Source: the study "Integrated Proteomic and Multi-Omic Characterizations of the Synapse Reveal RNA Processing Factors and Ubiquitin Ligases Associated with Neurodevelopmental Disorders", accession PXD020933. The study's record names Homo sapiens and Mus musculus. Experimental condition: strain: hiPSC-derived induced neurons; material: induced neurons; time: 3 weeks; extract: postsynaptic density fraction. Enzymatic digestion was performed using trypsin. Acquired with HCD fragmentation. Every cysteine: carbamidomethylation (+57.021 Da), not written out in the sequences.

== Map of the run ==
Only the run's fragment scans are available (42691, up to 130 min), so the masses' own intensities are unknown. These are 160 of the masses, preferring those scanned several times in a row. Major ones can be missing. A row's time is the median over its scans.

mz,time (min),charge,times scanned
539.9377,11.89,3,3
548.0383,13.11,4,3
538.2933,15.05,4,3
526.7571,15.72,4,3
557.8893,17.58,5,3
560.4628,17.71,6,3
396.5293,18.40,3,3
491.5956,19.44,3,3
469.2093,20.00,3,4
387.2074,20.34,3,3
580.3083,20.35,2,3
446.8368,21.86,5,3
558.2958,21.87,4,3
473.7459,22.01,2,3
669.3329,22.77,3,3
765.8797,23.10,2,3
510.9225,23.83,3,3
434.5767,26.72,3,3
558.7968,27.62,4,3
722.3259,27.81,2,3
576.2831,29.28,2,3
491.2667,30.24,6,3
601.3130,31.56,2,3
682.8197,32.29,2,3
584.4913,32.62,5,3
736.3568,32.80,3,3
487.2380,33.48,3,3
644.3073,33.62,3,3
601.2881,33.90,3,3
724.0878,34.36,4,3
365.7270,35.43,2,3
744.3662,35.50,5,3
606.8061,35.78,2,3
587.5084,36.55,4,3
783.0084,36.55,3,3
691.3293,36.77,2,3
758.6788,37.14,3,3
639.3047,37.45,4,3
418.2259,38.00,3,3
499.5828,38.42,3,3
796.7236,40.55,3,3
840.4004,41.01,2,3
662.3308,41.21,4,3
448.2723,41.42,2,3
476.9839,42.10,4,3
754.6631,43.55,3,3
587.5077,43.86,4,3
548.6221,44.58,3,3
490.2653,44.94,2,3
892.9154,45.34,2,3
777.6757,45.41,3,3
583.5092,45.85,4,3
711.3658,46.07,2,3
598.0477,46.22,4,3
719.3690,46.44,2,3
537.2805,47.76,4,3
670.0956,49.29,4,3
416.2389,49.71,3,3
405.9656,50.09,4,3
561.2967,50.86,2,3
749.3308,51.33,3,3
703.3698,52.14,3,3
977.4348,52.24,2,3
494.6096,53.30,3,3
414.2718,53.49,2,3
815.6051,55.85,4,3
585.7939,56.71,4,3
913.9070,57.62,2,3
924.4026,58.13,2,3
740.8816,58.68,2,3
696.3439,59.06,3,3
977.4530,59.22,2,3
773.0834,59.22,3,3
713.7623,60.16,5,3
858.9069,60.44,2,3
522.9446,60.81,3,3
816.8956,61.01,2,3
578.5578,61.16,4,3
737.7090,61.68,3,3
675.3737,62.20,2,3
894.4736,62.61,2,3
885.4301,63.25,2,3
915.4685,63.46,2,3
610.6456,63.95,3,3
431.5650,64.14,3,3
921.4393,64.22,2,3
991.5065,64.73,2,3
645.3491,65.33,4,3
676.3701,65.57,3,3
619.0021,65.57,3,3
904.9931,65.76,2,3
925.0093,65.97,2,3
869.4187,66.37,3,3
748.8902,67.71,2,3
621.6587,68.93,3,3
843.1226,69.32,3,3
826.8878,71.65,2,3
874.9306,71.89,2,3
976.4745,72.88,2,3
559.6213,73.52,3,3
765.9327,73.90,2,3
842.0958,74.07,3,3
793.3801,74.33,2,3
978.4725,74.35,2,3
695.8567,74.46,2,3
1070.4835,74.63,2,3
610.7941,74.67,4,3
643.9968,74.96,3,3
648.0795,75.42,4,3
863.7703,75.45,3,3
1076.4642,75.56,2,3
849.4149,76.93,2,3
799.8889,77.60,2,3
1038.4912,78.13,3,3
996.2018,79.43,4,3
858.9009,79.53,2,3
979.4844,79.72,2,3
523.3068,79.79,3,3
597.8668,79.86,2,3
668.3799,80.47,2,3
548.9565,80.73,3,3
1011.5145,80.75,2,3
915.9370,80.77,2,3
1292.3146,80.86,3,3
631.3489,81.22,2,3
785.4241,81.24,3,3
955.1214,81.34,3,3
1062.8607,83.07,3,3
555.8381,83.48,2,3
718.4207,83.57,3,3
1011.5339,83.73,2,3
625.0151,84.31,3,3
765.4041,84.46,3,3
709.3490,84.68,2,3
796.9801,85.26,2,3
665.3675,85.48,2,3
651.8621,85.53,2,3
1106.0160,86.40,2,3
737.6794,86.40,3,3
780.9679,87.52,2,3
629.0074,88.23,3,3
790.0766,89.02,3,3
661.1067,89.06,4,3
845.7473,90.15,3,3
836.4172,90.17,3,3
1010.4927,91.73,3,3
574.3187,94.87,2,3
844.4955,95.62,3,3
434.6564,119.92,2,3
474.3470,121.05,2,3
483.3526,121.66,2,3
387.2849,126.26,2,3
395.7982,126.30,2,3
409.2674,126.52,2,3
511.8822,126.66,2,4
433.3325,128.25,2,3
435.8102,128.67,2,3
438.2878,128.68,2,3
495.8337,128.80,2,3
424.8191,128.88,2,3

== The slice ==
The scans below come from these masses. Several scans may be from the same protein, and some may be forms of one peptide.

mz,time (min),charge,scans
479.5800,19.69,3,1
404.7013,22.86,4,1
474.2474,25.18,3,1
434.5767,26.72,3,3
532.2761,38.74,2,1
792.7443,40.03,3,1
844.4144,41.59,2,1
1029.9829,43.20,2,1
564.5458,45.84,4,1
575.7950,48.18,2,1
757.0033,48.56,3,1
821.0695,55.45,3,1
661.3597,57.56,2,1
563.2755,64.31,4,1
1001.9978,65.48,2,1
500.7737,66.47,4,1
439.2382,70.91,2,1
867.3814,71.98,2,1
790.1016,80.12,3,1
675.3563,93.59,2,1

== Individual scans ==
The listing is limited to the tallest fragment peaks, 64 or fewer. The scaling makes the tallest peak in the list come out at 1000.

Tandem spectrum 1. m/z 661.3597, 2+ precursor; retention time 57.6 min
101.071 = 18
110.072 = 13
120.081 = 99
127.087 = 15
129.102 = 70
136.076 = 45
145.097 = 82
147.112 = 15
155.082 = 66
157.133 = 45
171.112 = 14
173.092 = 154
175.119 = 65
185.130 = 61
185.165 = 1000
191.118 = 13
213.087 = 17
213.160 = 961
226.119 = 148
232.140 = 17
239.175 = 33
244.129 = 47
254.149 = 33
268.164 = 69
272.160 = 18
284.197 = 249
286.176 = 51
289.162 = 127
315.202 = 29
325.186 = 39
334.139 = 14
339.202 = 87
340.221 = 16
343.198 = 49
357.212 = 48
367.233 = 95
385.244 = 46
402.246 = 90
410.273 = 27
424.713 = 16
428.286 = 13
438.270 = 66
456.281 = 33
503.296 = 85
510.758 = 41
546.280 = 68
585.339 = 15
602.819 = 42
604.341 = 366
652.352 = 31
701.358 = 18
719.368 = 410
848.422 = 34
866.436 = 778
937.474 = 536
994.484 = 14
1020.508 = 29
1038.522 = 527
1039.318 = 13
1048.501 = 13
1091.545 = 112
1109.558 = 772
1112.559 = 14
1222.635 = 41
Ion assignments: 175.119 (y1 +R) | 232.140 (y2 +G) | 289.162 (y3 +G) | 402.246 (y4 +L) | 503.296 (y5 +T) | 604.341 (y6 +T) | 719.368 (y7 +D) | 866.436 (y8 +F) | 937.474 (y9 +A) | 1038.522 (y10 +T) | 1109.558 (y11 +A) | 1222.635 (y12 +L) | 213.160 (b2 +VL) | 284.197 (b3 +A) | 385.244 (b4 +T) | 456.281 (b5 +A) | 701.358 (y7-H2O) | 848.422 (y8-H2O) | 424.713 (y8-H2O^2) | 1020.508 (y10-H2O) | 510.758 (y10-H2O^2) | 1091.545 (y11-H2O) | 546.280 (y11-H2O^2) | 602.819 (y12-H2O^2) | 367.233 (b4-H2O) | 438.270 (b5-H2O) | 585.339 (b6-H2O) | 185.165 (a2) | 428.286 (a5) | 652.352 (prec-H2O^2) | 145.097 (int AT-CO) | 155.082 (int AT-H2O) | 157.133 (int LA-CO) | 171.112 (int LG) | 173.092 (int AT) | 185.130 (int LA) | 226.119 (int ATA-H2O) | 244.129 (int ATA) | 254.149 (int TLG-H2O) | 268.164 (int LAT-H2O) | 272.160 (int TLG) | 286.176 (int LAT) | 334.139 (int AFD) | 357.212 (int LATA) | 120.081 (imm. F)
Best candidate: VLATAFDTTLGGR
Match probability: 99%
From: Heat shock 70 kDa protein 4 (HSPA4, P34932)

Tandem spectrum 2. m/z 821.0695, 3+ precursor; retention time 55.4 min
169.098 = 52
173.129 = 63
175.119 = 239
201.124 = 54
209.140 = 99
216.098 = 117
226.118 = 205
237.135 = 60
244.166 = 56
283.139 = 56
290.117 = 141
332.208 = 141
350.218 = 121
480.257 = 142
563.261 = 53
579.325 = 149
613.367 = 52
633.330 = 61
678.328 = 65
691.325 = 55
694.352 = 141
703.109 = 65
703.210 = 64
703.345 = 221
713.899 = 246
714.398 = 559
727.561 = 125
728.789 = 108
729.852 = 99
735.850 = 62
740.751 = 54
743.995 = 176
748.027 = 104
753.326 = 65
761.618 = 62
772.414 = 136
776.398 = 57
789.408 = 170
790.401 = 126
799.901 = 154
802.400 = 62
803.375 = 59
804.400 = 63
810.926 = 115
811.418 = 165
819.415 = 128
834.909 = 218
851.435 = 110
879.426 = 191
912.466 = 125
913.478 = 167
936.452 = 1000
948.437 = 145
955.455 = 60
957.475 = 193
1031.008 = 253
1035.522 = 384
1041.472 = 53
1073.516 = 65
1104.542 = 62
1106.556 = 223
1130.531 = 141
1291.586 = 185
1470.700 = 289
Ion assignments: 175.119 (y1 +R) | 480.257 (y4 +AFS) | 579.325 (y5 +V) | 694.352 (y6 +D) | 879.426 (y8 +GQ) | 936.452 (y9 +G) | 1035.522 (y10 +V) | 1106.556 (y11 +A) | 216.098 (b2 +SQ) | 772.414 (b7) | 1073.516 (b10 +DGE) | 1130.531 (b11 +G) | 678.328 (b13^2 +PQ) | 804.400 (y7-H2O) | 283.139 (int GPQ)
Best candidate: SQDKSLLDGEGPQAVGGQDVAFSR
Match probability: 99%
From: SH3 and PX domain-containing protein 2B (SH3PXD2B, A1X283)

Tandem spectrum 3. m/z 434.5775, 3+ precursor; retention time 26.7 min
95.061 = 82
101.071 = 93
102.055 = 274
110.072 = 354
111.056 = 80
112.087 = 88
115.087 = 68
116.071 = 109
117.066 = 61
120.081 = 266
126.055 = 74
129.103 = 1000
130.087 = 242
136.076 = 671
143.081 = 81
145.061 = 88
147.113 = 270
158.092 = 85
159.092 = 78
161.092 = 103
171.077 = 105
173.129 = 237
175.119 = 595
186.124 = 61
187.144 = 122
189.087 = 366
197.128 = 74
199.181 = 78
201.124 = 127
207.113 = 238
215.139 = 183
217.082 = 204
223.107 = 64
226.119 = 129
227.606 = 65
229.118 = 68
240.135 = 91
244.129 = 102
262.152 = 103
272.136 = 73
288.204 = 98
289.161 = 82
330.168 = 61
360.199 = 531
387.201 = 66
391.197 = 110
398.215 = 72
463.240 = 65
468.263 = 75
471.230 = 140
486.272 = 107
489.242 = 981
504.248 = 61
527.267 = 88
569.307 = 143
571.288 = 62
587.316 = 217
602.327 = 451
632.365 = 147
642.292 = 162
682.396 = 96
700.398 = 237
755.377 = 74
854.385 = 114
Ion assignments: 175.119 (y1 +R) | 289.161 (y2 +N) | 360.199 (y3 +A) | 489.242 (y4 +E) | 602.327 (y5 +L) | 145.061 (b2 +GS) | 387.201 (b4 +NK) | 486.272 (b5 +V) | 587.316 (b6 +T) | 700.398 (b7 +L) | 158.092 (y1-NH3) | 272.136 (y2-NH3) | 471.230 (y4-H2O) | 569.307 (b6-H2O) | 117.066 (a2) | 102.055 (imm. E) | 112.087 (imm. R-NH3)
Best candidate: GSNKVTLLEANR
Match probability: 99%
From: Formin-like protein 2 (FMNL2, Q96PY5)

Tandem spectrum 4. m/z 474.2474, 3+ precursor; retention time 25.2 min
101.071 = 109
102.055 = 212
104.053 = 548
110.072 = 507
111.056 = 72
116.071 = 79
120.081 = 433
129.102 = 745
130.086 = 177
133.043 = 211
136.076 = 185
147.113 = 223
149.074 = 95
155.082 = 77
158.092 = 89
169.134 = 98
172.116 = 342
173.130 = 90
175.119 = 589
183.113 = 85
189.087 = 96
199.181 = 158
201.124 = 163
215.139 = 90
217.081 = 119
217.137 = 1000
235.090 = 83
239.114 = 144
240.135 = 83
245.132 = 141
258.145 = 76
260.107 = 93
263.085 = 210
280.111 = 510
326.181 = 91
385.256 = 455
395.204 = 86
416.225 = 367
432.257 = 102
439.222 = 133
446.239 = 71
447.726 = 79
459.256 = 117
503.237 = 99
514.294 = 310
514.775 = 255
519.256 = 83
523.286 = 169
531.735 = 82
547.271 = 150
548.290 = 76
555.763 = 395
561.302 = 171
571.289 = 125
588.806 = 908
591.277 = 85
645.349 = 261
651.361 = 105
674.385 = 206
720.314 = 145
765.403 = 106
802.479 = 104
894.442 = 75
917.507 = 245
Ion assignments: 175.119 (y1 +R) | 432.257 (y3 +KE) | 561.302 (y4 +E) | 674.385 (y5 +L) | 802.479 (y6 +K) | 917.507 (y7 +D) | 459.256 (y7^2) | 523.286 (y8^2 +Q) | 588.806 (y9^2 +M) | 645.349 (y10^2 +I) | 245.132 (b2 +MI) | 158.092 (y1-NH3) | 514.775 (y8-NH3^2) | 217.137 (a2) | 101.071 (imm. Q) | 102.055 (imm. E) | 104.053 (imm. M)
Best candidate: MIMQDKLEKER
Match probability: 99%
From: Heat shock 70 kDa protein 4 (HSPA4, P34932) (or a close relative)
Probable co-eluting peptide: CFSEENHEPLR [z=3] - 385.256 (y3) | 651.361 (y5) | 765.403 (y6) | 894.442 (y7)

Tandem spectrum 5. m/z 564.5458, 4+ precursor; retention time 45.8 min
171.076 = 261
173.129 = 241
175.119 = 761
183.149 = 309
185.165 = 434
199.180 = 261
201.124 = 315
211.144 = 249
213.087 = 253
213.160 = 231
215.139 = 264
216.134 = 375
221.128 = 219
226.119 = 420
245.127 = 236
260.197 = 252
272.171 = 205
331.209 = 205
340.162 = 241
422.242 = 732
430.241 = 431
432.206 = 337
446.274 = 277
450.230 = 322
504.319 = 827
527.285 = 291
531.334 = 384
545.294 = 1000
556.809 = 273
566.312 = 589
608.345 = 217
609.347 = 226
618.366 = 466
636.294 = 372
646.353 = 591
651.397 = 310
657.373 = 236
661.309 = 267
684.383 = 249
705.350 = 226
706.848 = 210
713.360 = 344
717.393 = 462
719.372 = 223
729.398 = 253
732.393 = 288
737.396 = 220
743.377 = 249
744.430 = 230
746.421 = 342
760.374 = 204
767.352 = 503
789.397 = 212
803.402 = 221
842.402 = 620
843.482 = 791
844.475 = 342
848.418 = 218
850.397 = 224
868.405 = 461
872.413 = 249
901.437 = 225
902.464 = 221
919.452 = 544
Ion assignments: 260.197 (y2 +LK) | 504.319 (y4 +PF) | 618.366 (y5 +N) | 746.421 (y6 +Q) | 843.482 (y7 +P) | 422.242 (y7^2) | 216.134 (b2 +SK) | 432.206 (b4 +TD) | 545.294 (b5 +L) | 706.848 (b13^2) | 729.398 (y6-NH3) | 527.285 (b5-H2O) | 340.162 (int PQN)
Best candidate: SKTDLPEEKPDATPQNPFLK
Match probability: 90%
From: SH3 and PX domain-containing protein 2B (SH3PXD2B, A1X283)

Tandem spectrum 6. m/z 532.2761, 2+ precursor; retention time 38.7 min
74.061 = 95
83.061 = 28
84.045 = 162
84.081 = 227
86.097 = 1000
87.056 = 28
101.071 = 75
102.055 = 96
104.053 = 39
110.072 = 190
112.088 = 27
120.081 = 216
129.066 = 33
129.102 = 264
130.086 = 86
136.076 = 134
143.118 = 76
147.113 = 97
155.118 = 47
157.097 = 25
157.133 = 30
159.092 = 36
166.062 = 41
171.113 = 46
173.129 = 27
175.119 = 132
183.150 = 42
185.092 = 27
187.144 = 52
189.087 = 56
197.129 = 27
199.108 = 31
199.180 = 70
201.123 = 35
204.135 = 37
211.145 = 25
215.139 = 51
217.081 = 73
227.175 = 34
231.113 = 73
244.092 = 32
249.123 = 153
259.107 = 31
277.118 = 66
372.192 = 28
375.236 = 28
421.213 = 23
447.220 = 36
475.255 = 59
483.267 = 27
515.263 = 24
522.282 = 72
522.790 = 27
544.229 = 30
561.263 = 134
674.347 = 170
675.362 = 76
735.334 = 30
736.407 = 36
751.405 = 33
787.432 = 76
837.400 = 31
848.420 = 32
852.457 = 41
Ion assignments: 147.113 (y1 +K) | 204.135 (y2 +G) | 447.220 (y4 +NE) | 561.263 (y5 +N) | 674.347 (y6 +L) | 787.432 (y7 +I) | 277.118 (b2 +EF) | 129.102 (y1-H2O) | 130.086 (y1-NH3) | 259.107 (b2-H2O) | 372.192 (b3-H2O) | 102.055 (a1) | 249.123 (a2) | 199.180 (int IL-CO) | 227.175 (int IL) | 244.092 (int NE) | 84.045 (imm. E-H2O) | 84.081 (imm. K-NH3) | 86.097 (imm. L/I) | 87.056 (imm. N) | 120.081 (imm. F)
Best candidate: EFILNNEGK
Match probability: 99%
From: Formin-like protein 2 (FMNL2, Q96PY5)

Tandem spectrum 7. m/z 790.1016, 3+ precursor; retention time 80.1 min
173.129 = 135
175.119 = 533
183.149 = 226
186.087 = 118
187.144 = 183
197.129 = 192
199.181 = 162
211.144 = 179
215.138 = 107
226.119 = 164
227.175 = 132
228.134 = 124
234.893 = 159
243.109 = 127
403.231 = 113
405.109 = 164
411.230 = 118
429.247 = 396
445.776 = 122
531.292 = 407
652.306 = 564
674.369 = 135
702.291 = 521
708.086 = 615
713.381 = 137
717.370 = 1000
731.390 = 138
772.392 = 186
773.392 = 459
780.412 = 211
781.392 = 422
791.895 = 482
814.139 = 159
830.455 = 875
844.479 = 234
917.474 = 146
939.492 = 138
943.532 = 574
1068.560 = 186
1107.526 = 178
Ion assignments: 175.119 (y1 +R) | 403.231 (y3 +ID) | 531.292 (y4 +Q) | 717.370 (y5 +W) | 830.455 (y6 +L) | 943.532 (y7 +L) | 731.390 (b7) | 844.479 (b8 +L) | 713.381 (b13^2) | 211.144 (b2-NH3)
Best candidate: VKTSTVDLPIENQLLWQIDR
Match probability: 90%
From: Heat shock 70 kDa protein 4 (HSPA4, P34932)

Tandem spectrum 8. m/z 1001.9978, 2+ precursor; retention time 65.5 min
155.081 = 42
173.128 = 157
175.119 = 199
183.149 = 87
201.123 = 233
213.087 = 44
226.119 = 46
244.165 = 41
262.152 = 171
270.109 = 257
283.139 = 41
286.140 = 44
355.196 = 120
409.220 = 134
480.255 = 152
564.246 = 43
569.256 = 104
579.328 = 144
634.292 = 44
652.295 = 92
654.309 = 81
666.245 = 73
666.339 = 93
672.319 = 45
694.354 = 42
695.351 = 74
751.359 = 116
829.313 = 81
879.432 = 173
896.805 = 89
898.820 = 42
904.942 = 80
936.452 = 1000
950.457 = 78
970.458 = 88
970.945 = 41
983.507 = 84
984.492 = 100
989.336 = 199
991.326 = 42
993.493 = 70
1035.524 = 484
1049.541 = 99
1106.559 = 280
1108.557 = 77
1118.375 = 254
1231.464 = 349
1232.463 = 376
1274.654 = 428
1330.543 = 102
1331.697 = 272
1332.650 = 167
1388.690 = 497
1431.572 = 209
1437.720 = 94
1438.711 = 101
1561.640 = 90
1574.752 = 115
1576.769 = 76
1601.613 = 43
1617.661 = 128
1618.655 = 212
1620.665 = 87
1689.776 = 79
Compared with scan 2, the neutral mass is about 458.21 Da lighter. Recurring here: scan 2's y1, y4, y5, y6, y8, y9, y10 and y11. Shifted by that mass: scan 2's b11 to 672.319 (b7 here).
Ion assignments: 175.119 (y1 +R) | 262.152 (y2 +S) | 409.220 (y3 +F) | 480.255 (y4 +A) | 579.328 (y5 +V) | 694.354 (y6 +D) | 879.432 (y8 +GQ) | 936.452 (y9 +G) | 1035.524 (y10 +V) | 1106.559 (y11 +A) | 666.339 (y13^2 +PQ) | 1388.690 (y14 +G) | 1574.752 (y16 +GE) | 1689.776 (y17 +D) | 201.123 (b2 +SL) | 672.319 (b7) | 654.309 (b7-H2O) | 751.359 (b8-H2O) | 950.457 (b10-H2O) | 1576.769 (b17-H2O) | 173.128 (a2) | 155.081 (int GP) | 226.119 (int PQ) | 283.139 (int GPQ) | 286.140 (int LDG)
Best candidate: SLLDGEGPQAVGGQDVAFSR
Match probability: 99%
From: SH3 and PX domain-containing protein 2B (SH3PXD2B, A1X283)
Probable co-eluting peptide: DGPLGETVLECYNCGCR [z=2] - 270.109 (b3) | 569.256 (b6) | 666.245 (y5) | 829.313 (y6) | 989.336 (y7) | 1118.375 (y8) | 1231.464 (y9)

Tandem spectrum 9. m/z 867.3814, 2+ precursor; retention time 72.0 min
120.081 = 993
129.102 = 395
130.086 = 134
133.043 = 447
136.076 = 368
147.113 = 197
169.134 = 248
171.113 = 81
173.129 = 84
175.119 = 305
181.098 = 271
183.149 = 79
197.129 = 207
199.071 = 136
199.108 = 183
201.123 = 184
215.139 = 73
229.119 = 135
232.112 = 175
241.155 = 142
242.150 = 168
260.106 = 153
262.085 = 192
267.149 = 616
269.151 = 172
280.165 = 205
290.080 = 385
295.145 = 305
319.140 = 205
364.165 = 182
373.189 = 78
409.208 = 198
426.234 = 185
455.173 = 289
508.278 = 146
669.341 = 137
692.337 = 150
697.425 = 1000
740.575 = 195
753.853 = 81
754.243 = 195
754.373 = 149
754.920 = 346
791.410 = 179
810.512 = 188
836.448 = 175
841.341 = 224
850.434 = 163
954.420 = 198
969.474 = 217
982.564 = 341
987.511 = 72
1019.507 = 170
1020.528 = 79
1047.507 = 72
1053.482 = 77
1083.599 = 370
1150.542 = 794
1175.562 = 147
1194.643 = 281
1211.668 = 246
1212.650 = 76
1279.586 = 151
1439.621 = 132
Ion assignments: 319.140 (y2 +HY) | 841.341 (y6) | 954.420 (y7 +L) | 1053.482 (y8 +V) | 1150.542 (y9 +P) | 1279.586 (y10 +E) | 1439.621 (y11 +C) | 295.145 (b2 +FF) | 455.173 (b3 +C) | 267.149 (a2) | 669.341 (int PVLTEE) | 120.081 (imm. F) | 133.043 (imm. C(cam)) | 136.076 (imm. Y)
Best candidate: FFCEPVLTEEYHY
Match probability: 99%
From: Formin-like protein 2 (FMNL2, Q96PY5)

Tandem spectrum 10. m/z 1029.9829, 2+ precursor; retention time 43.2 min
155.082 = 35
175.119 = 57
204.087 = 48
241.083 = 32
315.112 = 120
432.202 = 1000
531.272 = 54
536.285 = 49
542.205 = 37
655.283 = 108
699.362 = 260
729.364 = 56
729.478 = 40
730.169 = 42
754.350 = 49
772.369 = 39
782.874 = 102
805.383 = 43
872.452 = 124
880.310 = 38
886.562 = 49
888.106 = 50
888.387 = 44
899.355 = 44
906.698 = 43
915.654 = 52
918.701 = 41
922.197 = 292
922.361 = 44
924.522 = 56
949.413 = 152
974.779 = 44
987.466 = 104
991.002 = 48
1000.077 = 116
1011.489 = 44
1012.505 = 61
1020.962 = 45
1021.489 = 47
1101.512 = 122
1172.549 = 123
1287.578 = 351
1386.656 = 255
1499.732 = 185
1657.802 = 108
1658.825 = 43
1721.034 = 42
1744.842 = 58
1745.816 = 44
Ion assignments: 175.119 (y1 +R) | 432.202 (y3 +PC) | 531.272 (y4 +V) | 699.362 (y6 +PA) | 987.466 (y9 +SNS) | 1101.512 (y10 +N) | 1172.549 (y11 +A) | 1287.578 (y12 +D) | 1386.656 (y13 +V) | 1499.732 (y14 +L) | 1657.802 (y16 +GT) | 1744.842 (y17 +S) | 155.082 (b2 +GP) | 315.112 (b3 +C) | 772.369 (b8) | 542.205 (b6-H2O) | 655.283 (b7-H2O) | 754.350 (b8-H2O) | 1020.962 (prec-H2O^2)
Best candidate: GPCSGTLVDANSNSPAVPCR
Match probability: 90%
From: AP-4 complex accessory subunit RUSC1 (RUSC1, Q9BVN2)

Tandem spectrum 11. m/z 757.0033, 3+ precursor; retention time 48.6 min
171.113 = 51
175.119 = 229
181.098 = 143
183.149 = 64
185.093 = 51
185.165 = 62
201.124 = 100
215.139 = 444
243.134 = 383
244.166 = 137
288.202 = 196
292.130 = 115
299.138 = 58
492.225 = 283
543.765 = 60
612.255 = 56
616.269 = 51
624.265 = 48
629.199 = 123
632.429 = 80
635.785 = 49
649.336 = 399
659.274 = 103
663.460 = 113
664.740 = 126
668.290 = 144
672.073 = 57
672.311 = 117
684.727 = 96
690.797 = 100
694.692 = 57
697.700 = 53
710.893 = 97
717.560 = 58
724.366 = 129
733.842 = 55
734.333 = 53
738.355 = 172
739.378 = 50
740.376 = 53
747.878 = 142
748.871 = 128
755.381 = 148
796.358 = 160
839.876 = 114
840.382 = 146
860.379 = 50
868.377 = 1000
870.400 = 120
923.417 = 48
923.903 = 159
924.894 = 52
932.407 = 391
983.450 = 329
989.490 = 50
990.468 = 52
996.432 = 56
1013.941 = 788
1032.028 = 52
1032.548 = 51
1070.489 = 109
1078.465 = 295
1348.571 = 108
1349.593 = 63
Ion assignments: 175.119 (y1 +R) | 612.255 (y4 +YNC) | 1348.571 (y10) | 796.358 (y12^2 +SR) | 839.876 (y13^2 +S) | 868.377 (y14^2 +G) | 932.407 (y15^2 +Q) | 1013.941 (y16^2 +Y) | 1078.465 (y17^2 +E) | 243.134 (b2 +IE) | 923.417 (y15-H2O^2) | 923.903 (y15-NH3^2) | 215.139 (a2) | 292.130 (int YQ) | 840.382 (y13^2 iso1)
Best candidate: IEYQGSSRPAYEEFYNCR
Match probability: 99%
From: Delta and Notch-like epidermal growth factor-related receptor (DNER, Q8NFT8)

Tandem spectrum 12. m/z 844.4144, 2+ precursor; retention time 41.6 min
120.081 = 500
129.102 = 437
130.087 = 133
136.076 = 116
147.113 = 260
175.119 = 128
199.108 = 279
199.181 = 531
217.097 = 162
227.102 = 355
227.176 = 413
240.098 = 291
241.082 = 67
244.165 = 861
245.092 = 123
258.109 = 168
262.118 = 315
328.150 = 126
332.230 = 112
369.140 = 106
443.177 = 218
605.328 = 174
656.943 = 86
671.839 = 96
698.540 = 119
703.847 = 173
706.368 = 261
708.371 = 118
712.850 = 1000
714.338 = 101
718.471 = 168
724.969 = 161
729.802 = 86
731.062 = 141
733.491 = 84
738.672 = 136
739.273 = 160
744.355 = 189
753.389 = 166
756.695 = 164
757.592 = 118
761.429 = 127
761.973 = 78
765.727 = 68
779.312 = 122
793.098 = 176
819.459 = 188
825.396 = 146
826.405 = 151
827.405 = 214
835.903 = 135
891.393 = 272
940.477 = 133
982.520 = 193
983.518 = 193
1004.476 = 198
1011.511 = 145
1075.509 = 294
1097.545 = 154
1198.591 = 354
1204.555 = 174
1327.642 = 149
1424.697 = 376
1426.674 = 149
Ion assignments: 147.113 (y1 +K) | 244.165 (y2 +P) | 744.355 (y6) | 891.393 (y7 +M[Oxidation]) | 1004.476 (y8 +L) | 1075.509 (y9 +A) | 1204.555 (y10 +E) | 227.176 (b2 +LL) | 129.102 (y1-H2O) | 130.087 (y1-NH3) | 940.477 (y8-CH4SO) | 1011.511 (y9-CH4SO) | 199.181 (a2) | 835.903 (prec-NH3^2)
Best candidate: LLEQEALM[Oxidation]EQQDPK
Match probability: 99%
From: Formin-like protein 2 (FMNL2, Q96PY5)
Probable co-eluting peptide: FNPETDYLTGTDGKK [z=2] - 262.118 (b2) | 332.230 (y3) | 605.328 (y6) | 819.459 (y8) | 982.520 (y9) | 1097.545 (y10) | 1198.591 (y11) | 1327.642 (y12) | 1424.697 (y13)

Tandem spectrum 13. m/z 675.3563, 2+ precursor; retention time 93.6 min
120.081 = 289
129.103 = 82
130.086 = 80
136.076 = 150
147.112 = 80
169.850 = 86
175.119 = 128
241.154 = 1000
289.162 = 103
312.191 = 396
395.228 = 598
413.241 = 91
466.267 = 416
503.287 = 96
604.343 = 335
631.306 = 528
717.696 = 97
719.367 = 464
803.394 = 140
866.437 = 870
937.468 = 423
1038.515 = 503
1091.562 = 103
Compared with scan 1, the neutral mass is about 27.99 Da heavier. Recurring here: scan 1's y1, y3, y5, y6, y7, y8, y9 and y10. Shifted by that mass: scan 1's b2 to 241.154, b3 to 312.191, b4 to 413.241.
Ion assignments: 175.119 (y1 +R) | 289.162 (y3 +GG) | 503.287 (y5 +TL) | 604.343 (y6 +T) | 719.367 (y7 +D) | 866.437 (y8 +F) | 937.468 (y9 +A) | 1038.515 (y10 +T) | 241.154 (b2 +[Formyl]-VL) | 312.191 (b3 +A) | 413.241 (b4 +T) | 1091.562 (y11-H2O) | 395.228 (b4-H2O) | 466.267 (b5-H2O) | 120.081 (imm. F)
Best candidate: [Formyl]-VLATAFDTTLGGR
Match probability: 90%
From: Heat shock 70 kDa protein 4 (HSPA4, P34932)

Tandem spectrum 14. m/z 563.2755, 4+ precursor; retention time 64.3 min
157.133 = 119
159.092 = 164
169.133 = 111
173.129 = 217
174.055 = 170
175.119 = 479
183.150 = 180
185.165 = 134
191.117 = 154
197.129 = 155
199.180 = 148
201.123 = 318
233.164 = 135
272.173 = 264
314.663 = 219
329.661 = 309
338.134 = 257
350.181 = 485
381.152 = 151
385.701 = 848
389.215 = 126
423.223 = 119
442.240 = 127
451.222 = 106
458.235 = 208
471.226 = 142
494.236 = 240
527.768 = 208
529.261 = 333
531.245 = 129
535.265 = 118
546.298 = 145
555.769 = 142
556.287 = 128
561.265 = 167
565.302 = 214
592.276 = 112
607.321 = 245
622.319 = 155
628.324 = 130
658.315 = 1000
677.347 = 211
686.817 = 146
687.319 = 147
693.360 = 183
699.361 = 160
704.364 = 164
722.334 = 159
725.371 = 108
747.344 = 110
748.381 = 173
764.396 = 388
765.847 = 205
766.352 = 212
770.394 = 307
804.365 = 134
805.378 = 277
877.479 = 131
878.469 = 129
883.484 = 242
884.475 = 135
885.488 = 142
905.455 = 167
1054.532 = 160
Ion assignments: 592.276 (y5) | 555.769 (y9^2) | 686.817 (y11^2 +FD) | 722.334 (y12^2 +A) | 765.847 (y13^2 +S) | 381.152 (b4) | 494.236 (b5 +I) | 607.321 (b6 +I) | 878.469 (b9 +LSA) | 687.319 (y11^2 iso1) | 766.352 (y13^2 iso1)
Best candidate: GGHEIILSAFDNFKEVCGEK
Match probability: 90%
From: Formin-like protein 2 (FMNL2, Q96PY5)

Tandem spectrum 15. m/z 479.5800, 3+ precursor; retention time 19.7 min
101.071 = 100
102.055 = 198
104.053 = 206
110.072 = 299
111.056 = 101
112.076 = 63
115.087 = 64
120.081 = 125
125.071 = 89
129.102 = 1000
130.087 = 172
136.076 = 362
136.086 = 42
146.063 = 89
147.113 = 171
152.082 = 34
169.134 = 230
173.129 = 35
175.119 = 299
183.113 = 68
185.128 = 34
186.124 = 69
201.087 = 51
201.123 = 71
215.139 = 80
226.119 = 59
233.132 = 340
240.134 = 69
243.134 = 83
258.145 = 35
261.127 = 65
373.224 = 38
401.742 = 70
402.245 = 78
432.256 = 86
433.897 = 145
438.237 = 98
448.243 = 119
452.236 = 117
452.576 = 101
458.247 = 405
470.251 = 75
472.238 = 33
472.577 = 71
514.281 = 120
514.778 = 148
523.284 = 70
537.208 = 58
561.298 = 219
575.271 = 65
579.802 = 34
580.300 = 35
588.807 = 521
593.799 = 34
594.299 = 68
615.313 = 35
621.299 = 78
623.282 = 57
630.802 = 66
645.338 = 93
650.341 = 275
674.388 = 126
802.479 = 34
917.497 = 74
Relative to scan 4, this peptide measures about 16.00 Da heavier. Recurring here: that scan's y3, y4, y5, y6, y7, y8^2, y9^2 and y10^2. Shifted by that mass: scan 4's b2 to 261.127.
Ion assignments: 175.119 (y1 +R) | 432.256 (y3 +KE) | 561.298 (y4 +E) | 674.388 (y5 +L) | 802.479 (y6 +K) | 401.742 (y6^2) | 917.497 (y7 +D) | 523.284 (y8^2 +Q) | 588.807 (y9^2 +M) | 645.338 (y10^2 +I) | 261.127 (b2 +M[Oxidation]I) | 514.281 (y8-H2O^2) | 514.778 (y8-NH3^2) | 579.802 (y9-H2O^2) | 580.300 (y9-NH3^2) | 233.132 (a2) | 458.247 (prec-CH4SO^3) | 101.071 (imm. Q) | 102.055 (imm. E) | 104.053 (imm. M)
Best candidate: M[Oxidation]IMQDKLEKER
Match probability: 99%
From: Heat shock 70 kDa protein 4 (HSPA4, P34932) (or a close relative)

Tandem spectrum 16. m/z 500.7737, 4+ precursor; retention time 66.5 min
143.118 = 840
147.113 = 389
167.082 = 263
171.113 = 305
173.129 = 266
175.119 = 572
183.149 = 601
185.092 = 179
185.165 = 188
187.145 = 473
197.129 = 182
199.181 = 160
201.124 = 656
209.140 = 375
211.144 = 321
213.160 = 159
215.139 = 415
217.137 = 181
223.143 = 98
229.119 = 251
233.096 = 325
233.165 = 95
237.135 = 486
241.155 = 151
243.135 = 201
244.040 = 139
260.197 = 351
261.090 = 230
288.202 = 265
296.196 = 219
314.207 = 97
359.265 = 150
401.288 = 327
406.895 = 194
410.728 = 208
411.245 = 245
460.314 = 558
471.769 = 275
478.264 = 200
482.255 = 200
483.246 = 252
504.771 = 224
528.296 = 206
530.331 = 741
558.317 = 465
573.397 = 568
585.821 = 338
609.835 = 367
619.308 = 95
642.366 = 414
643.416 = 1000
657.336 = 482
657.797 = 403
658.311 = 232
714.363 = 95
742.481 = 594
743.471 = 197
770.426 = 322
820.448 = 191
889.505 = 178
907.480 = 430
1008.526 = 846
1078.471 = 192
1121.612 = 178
Ion assignments: 147.113 (y1 +K) | 260.197 (y2 +L) | 359.265 (y3 +V) | 460.314 (y4 +T) | 573.397 (y5 +I) | 237.135 (b2 +HV) | 714.363 (b6) | 657.797 (b12^2) | 209.140 (a2)
Best candidate: HVYEGKDGAIEDIITVLK
Match probability: 90%
From: Formin-like protein 2 (FMNL2, Q96PY5)

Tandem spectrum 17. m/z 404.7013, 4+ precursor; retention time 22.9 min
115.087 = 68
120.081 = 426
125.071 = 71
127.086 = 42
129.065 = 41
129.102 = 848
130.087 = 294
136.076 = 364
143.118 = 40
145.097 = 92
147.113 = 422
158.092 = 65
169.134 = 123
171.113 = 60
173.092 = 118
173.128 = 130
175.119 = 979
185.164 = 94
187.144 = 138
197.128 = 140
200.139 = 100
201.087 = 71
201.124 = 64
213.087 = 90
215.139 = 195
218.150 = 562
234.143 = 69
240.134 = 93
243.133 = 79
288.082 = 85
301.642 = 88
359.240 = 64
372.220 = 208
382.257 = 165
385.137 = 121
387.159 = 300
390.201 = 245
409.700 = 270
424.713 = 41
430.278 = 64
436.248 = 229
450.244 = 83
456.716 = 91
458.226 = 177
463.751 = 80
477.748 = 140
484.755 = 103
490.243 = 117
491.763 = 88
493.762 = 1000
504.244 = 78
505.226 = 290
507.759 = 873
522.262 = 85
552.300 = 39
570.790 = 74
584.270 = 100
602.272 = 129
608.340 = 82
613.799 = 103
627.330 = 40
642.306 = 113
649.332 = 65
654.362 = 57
Ion assignments: 147.113 (y1 +K) | 218.150 (y2 +A) | 390.201 (y4 +GD) | 505.226 (y5 +D) | 602.272 (y6 +P) | 301.642 (y6^2) | 477.748 (y9^2 +RPV) | 570.790 (y11^2 +EG) | 409.700 (b7^2) | 458.226 (b8^2 +P) | 507.759 (b9^2 +V) | 613.799 (b11^2 +PD) | 642.306 (b12^2 +G) | 129.102 (y1-H2O) | 130.087 (y1-NH3) | 200.139 (y2-H2O) | 201.124 (y2-NH3) | 584.270 (y6-H2O) | 288.082 (int DGD) | 385.137 (int PDGD) | 490.243 (int GRFE) | 120.081 (imm. F)
Best candidate: DGRFEGRPVPDGDAK
Match probability: 99%
From: SH3 and PX domain-containing protein 2B (SH3PXD2B, A1X283)

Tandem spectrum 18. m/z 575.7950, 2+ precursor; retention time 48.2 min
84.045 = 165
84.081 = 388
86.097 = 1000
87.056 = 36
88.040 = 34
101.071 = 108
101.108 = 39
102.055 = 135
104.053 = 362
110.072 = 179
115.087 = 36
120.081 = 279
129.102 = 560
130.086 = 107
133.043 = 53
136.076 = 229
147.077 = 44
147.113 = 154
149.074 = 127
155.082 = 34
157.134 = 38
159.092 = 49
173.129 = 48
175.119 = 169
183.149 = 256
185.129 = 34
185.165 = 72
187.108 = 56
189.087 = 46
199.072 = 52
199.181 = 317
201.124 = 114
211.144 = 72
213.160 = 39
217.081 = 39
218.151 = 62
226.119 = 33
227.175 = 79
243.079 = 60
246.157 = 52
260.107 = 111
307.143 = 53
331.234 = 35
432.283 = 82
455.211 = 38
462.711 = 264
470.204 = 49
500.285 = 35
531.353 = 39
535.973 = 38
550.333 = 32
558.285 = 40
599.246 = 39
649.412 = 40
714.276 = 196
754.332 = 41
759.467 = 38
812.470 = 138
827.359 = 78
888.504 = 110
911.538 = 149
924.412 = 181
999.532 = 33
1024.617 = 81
Ion assignments: 147.113 (y1 +K) | 307.143 (y2 +C) | 470.204 (y3 +Y) | 599.246 (y4 +E) | 714.276 (y5 +D) | 827.359 (y6 +I) | 924.412 (y7 +P) | 462.711 (y7^2) | 227.175 (b2 +LI) | 129.102 (y1-H2O) | 130.086 (y1-NH3) | 199.181 (a2) | 455.211 (int PIDE) | 84.045 (imm. E-H2O) | 84.081 (imm. K-NH3) | 86.097 (imm. L/I) | 88.040 (imm. D) | 101.108 (imm. K) | 102.055 (imm. E) | 133.043 (imm. C(cam)) | 136.076 (imm. Y)
Best candidate: LIPIDEYCK
Match probability: 99%
From: SH3 and PX domain-containing protein 2B (SH3PXD2B, A1X283)

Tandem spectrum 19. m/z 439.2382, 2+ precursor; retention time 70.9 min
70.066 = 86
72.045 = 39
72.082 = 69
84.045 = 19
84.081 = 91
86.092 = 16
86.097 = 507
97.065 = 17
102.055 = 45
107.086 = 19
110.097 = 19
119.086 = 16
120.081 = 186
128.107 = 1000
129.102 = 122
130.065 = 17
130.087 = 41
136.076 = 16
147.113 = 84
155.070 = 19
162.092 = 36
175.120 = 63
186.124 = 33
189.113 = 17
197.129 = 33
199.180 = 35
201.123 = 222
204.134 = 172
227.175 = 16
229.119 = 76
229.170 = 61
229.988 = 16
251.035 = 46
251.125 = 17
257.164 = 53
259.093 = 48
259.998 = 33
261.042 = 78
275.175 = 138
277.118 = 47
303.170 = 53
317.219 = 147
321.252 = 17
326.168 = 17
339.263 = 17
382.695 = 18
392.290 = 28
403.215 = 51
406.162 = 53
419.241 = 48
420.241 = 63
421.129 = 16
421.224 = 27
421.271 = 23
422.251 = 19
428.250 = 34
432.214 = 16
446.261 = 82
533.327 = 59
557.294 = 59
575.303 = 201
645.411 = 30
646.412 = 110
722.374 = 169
Ion assignments: 147.113 (y1 +K) | 204.134 (y2 +G) | 317.219 (y3 +L) | 446.261 (y4 +E) | 575.303 (y5 +E) | 722.374 (y6 +F) | 303.170 (b2 +[Acetyl]-LF) | 432.214 (b3 +E) | 129.102 (y1-H2O) | 130.087 (y1-NH3) | 186.124 (y2-H2O) | 428.250 (y4-H2O) | 557.294 (y5-H2O) | 128.107 (a1) | 275.175 (a2) | 259.093 (int EE) | 277.118 (int FE) | 406.162 (int FEE) | 84.045 (imm. E-H2O) | 84.081 (imm. K-NH3) | 86.097 (imm. L/I) | 102.055 (imm. E) | 120.081 (imm. F)
Best candidate: [Acetyl]-LFEELGK
Match probability: 85%
From: Heat shock 70 kDa protein 4 (HSPA4, P34932) (or a close relative)

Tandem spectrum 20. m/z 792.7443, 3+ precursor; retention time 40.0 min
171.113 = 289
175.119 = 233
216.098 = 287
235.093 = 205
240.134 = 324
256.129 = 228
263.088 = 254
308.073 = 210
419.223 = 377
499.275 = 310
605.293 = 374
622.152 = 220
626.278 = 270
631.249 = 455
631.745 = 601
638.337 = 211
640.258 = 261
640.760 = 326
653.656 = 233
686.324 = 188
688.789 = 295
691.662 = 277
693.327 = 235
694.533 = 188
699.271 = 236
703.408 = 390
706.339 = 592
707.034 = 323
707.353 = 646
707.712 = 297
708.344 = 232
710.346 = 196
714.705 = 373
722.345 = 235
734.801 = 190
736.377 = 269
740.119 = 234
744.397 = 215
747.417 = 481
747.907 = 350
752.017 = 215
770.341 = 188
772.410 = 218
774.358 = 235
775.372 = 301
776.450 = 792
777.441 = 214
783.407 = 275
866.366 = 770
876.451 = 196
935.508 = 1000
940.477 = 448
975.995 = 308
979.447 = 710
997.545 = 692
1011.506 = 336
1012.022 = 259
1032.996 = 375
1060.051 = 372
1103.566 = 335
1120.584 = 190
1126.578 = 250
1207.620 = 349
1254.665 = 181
Ion assignments: 175.119 (y1 +R) | 997.545 (y10) | 499.275 (y10^2) | 1126.578 (y11 +E) | 1254.665 (y12 +K) | 747.417 (y15^2 +PAA) | 940.477 (y19^2) | 975.995 (y20^2 +A) | 1011.506 (y21^2 +A) | 1060.051 (y22^2 +P) | 707.034 (y22^3) | 1103.566 (y23^2 +S) | 171.113 (b2 +AV) | 240.134 (b3-H2O) | 256.129 (int SPA)
Best candidate: AVSPAAGEEAPAAKEPGAQAGLEVR
Match probability: 90%
From: AP-4 complex accessory subunit RUSC1 (RUSC1, Q9BVN2)

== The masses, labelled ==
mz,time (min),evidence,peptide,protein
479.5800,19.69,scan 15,M[Oxidation]IMQDKLEKER,HSPA4 (or a close relative)
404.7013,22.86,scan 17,DGRFEGRPVPDGDAK,SH3PXD2B
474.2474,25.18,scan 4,MIMQDKLEKER,HSPA4 (or a close relative)
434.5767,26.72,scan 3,GSNKVTLLEANR,FMNL2
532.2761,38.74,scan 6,EFILNNEGK,FMNL2
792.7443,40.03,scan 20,AVSPAAGEEAPAAKEPGAQAGLEVR,RUSC1
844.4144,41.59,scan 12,LLEQEALM[Oxidation]EQQDPK,FMNL2
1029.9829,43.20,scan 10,GPCSGTLVDANSNSPAVPCR,RUSC1
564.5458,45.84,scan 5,SKTDLPEEKPDATPQNPFLK,SH3PXD2B
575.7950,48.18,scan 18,LIPIDEYCK,SH3PXD2B
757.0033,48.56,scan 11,IEYQGSSRPAYEEFYNCR,DNER
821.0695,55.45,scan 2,SQDKSLLDGEGPQAVGGQDVAFSR,SH3PXD2B
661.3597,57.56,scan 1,VLATAFDTTLGGR,HSPA4
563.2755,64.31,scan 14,GGHEIILSAFDNFKEVCGEK,FMNL2
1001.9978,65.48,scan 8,SLLDGEGPQAVGGQDVAFSR,SH3PXD2B
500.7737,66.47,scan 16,HVYEGKDGAIEDIITVLK,FMNL2
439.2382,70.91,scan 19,[Acetyl]-LFEELGK,HSPA4 (or a close relative)
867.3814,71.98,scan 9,FFCEPVLTEEYHY,FMNL2
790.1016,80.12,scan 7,VKTSTVDLPIENQLLWQIDR,HSPA4
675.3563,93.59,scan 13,[Formyl]-VLATAFDTTLGGR,HSPA4

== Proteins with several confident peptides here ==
- Scans 1, 4, 7, 13, 15 and 19: 4 peptides of Heat shock 70 kDa protein 4 (HSPA4, P34932). These scans cover residues 222-234, 572-591, 604-614 and 698-704 of its 840 residues. 2 of the peptides could also come from a close relative.
- Scans 2, 5, 8, 17 and 18: 5 peptides of SH3 and PX domain-containing protein 2B (SH3PXD2B, A1X283). These scans cover residues 95-103, 322-336, 618-637 and 675-698 of its 911 residues.
- Scans 3, 6, 9, 12, 14 and 16: 6 peptides of Formin-like protein 2 (FMNL2, Q96PY5). These scans cover residues 278-297, 687-698, 928-936, 1002-1015, 1042-1059 and 1074-1086 of its 1086 residues.
- Scans 10 and 20: 2 peptides of AP-4 complex accessory subunit RUSC1 (RUSC1, Q9BVN2). These scans cover residues 53-72 and 430-454 of its 902 residues.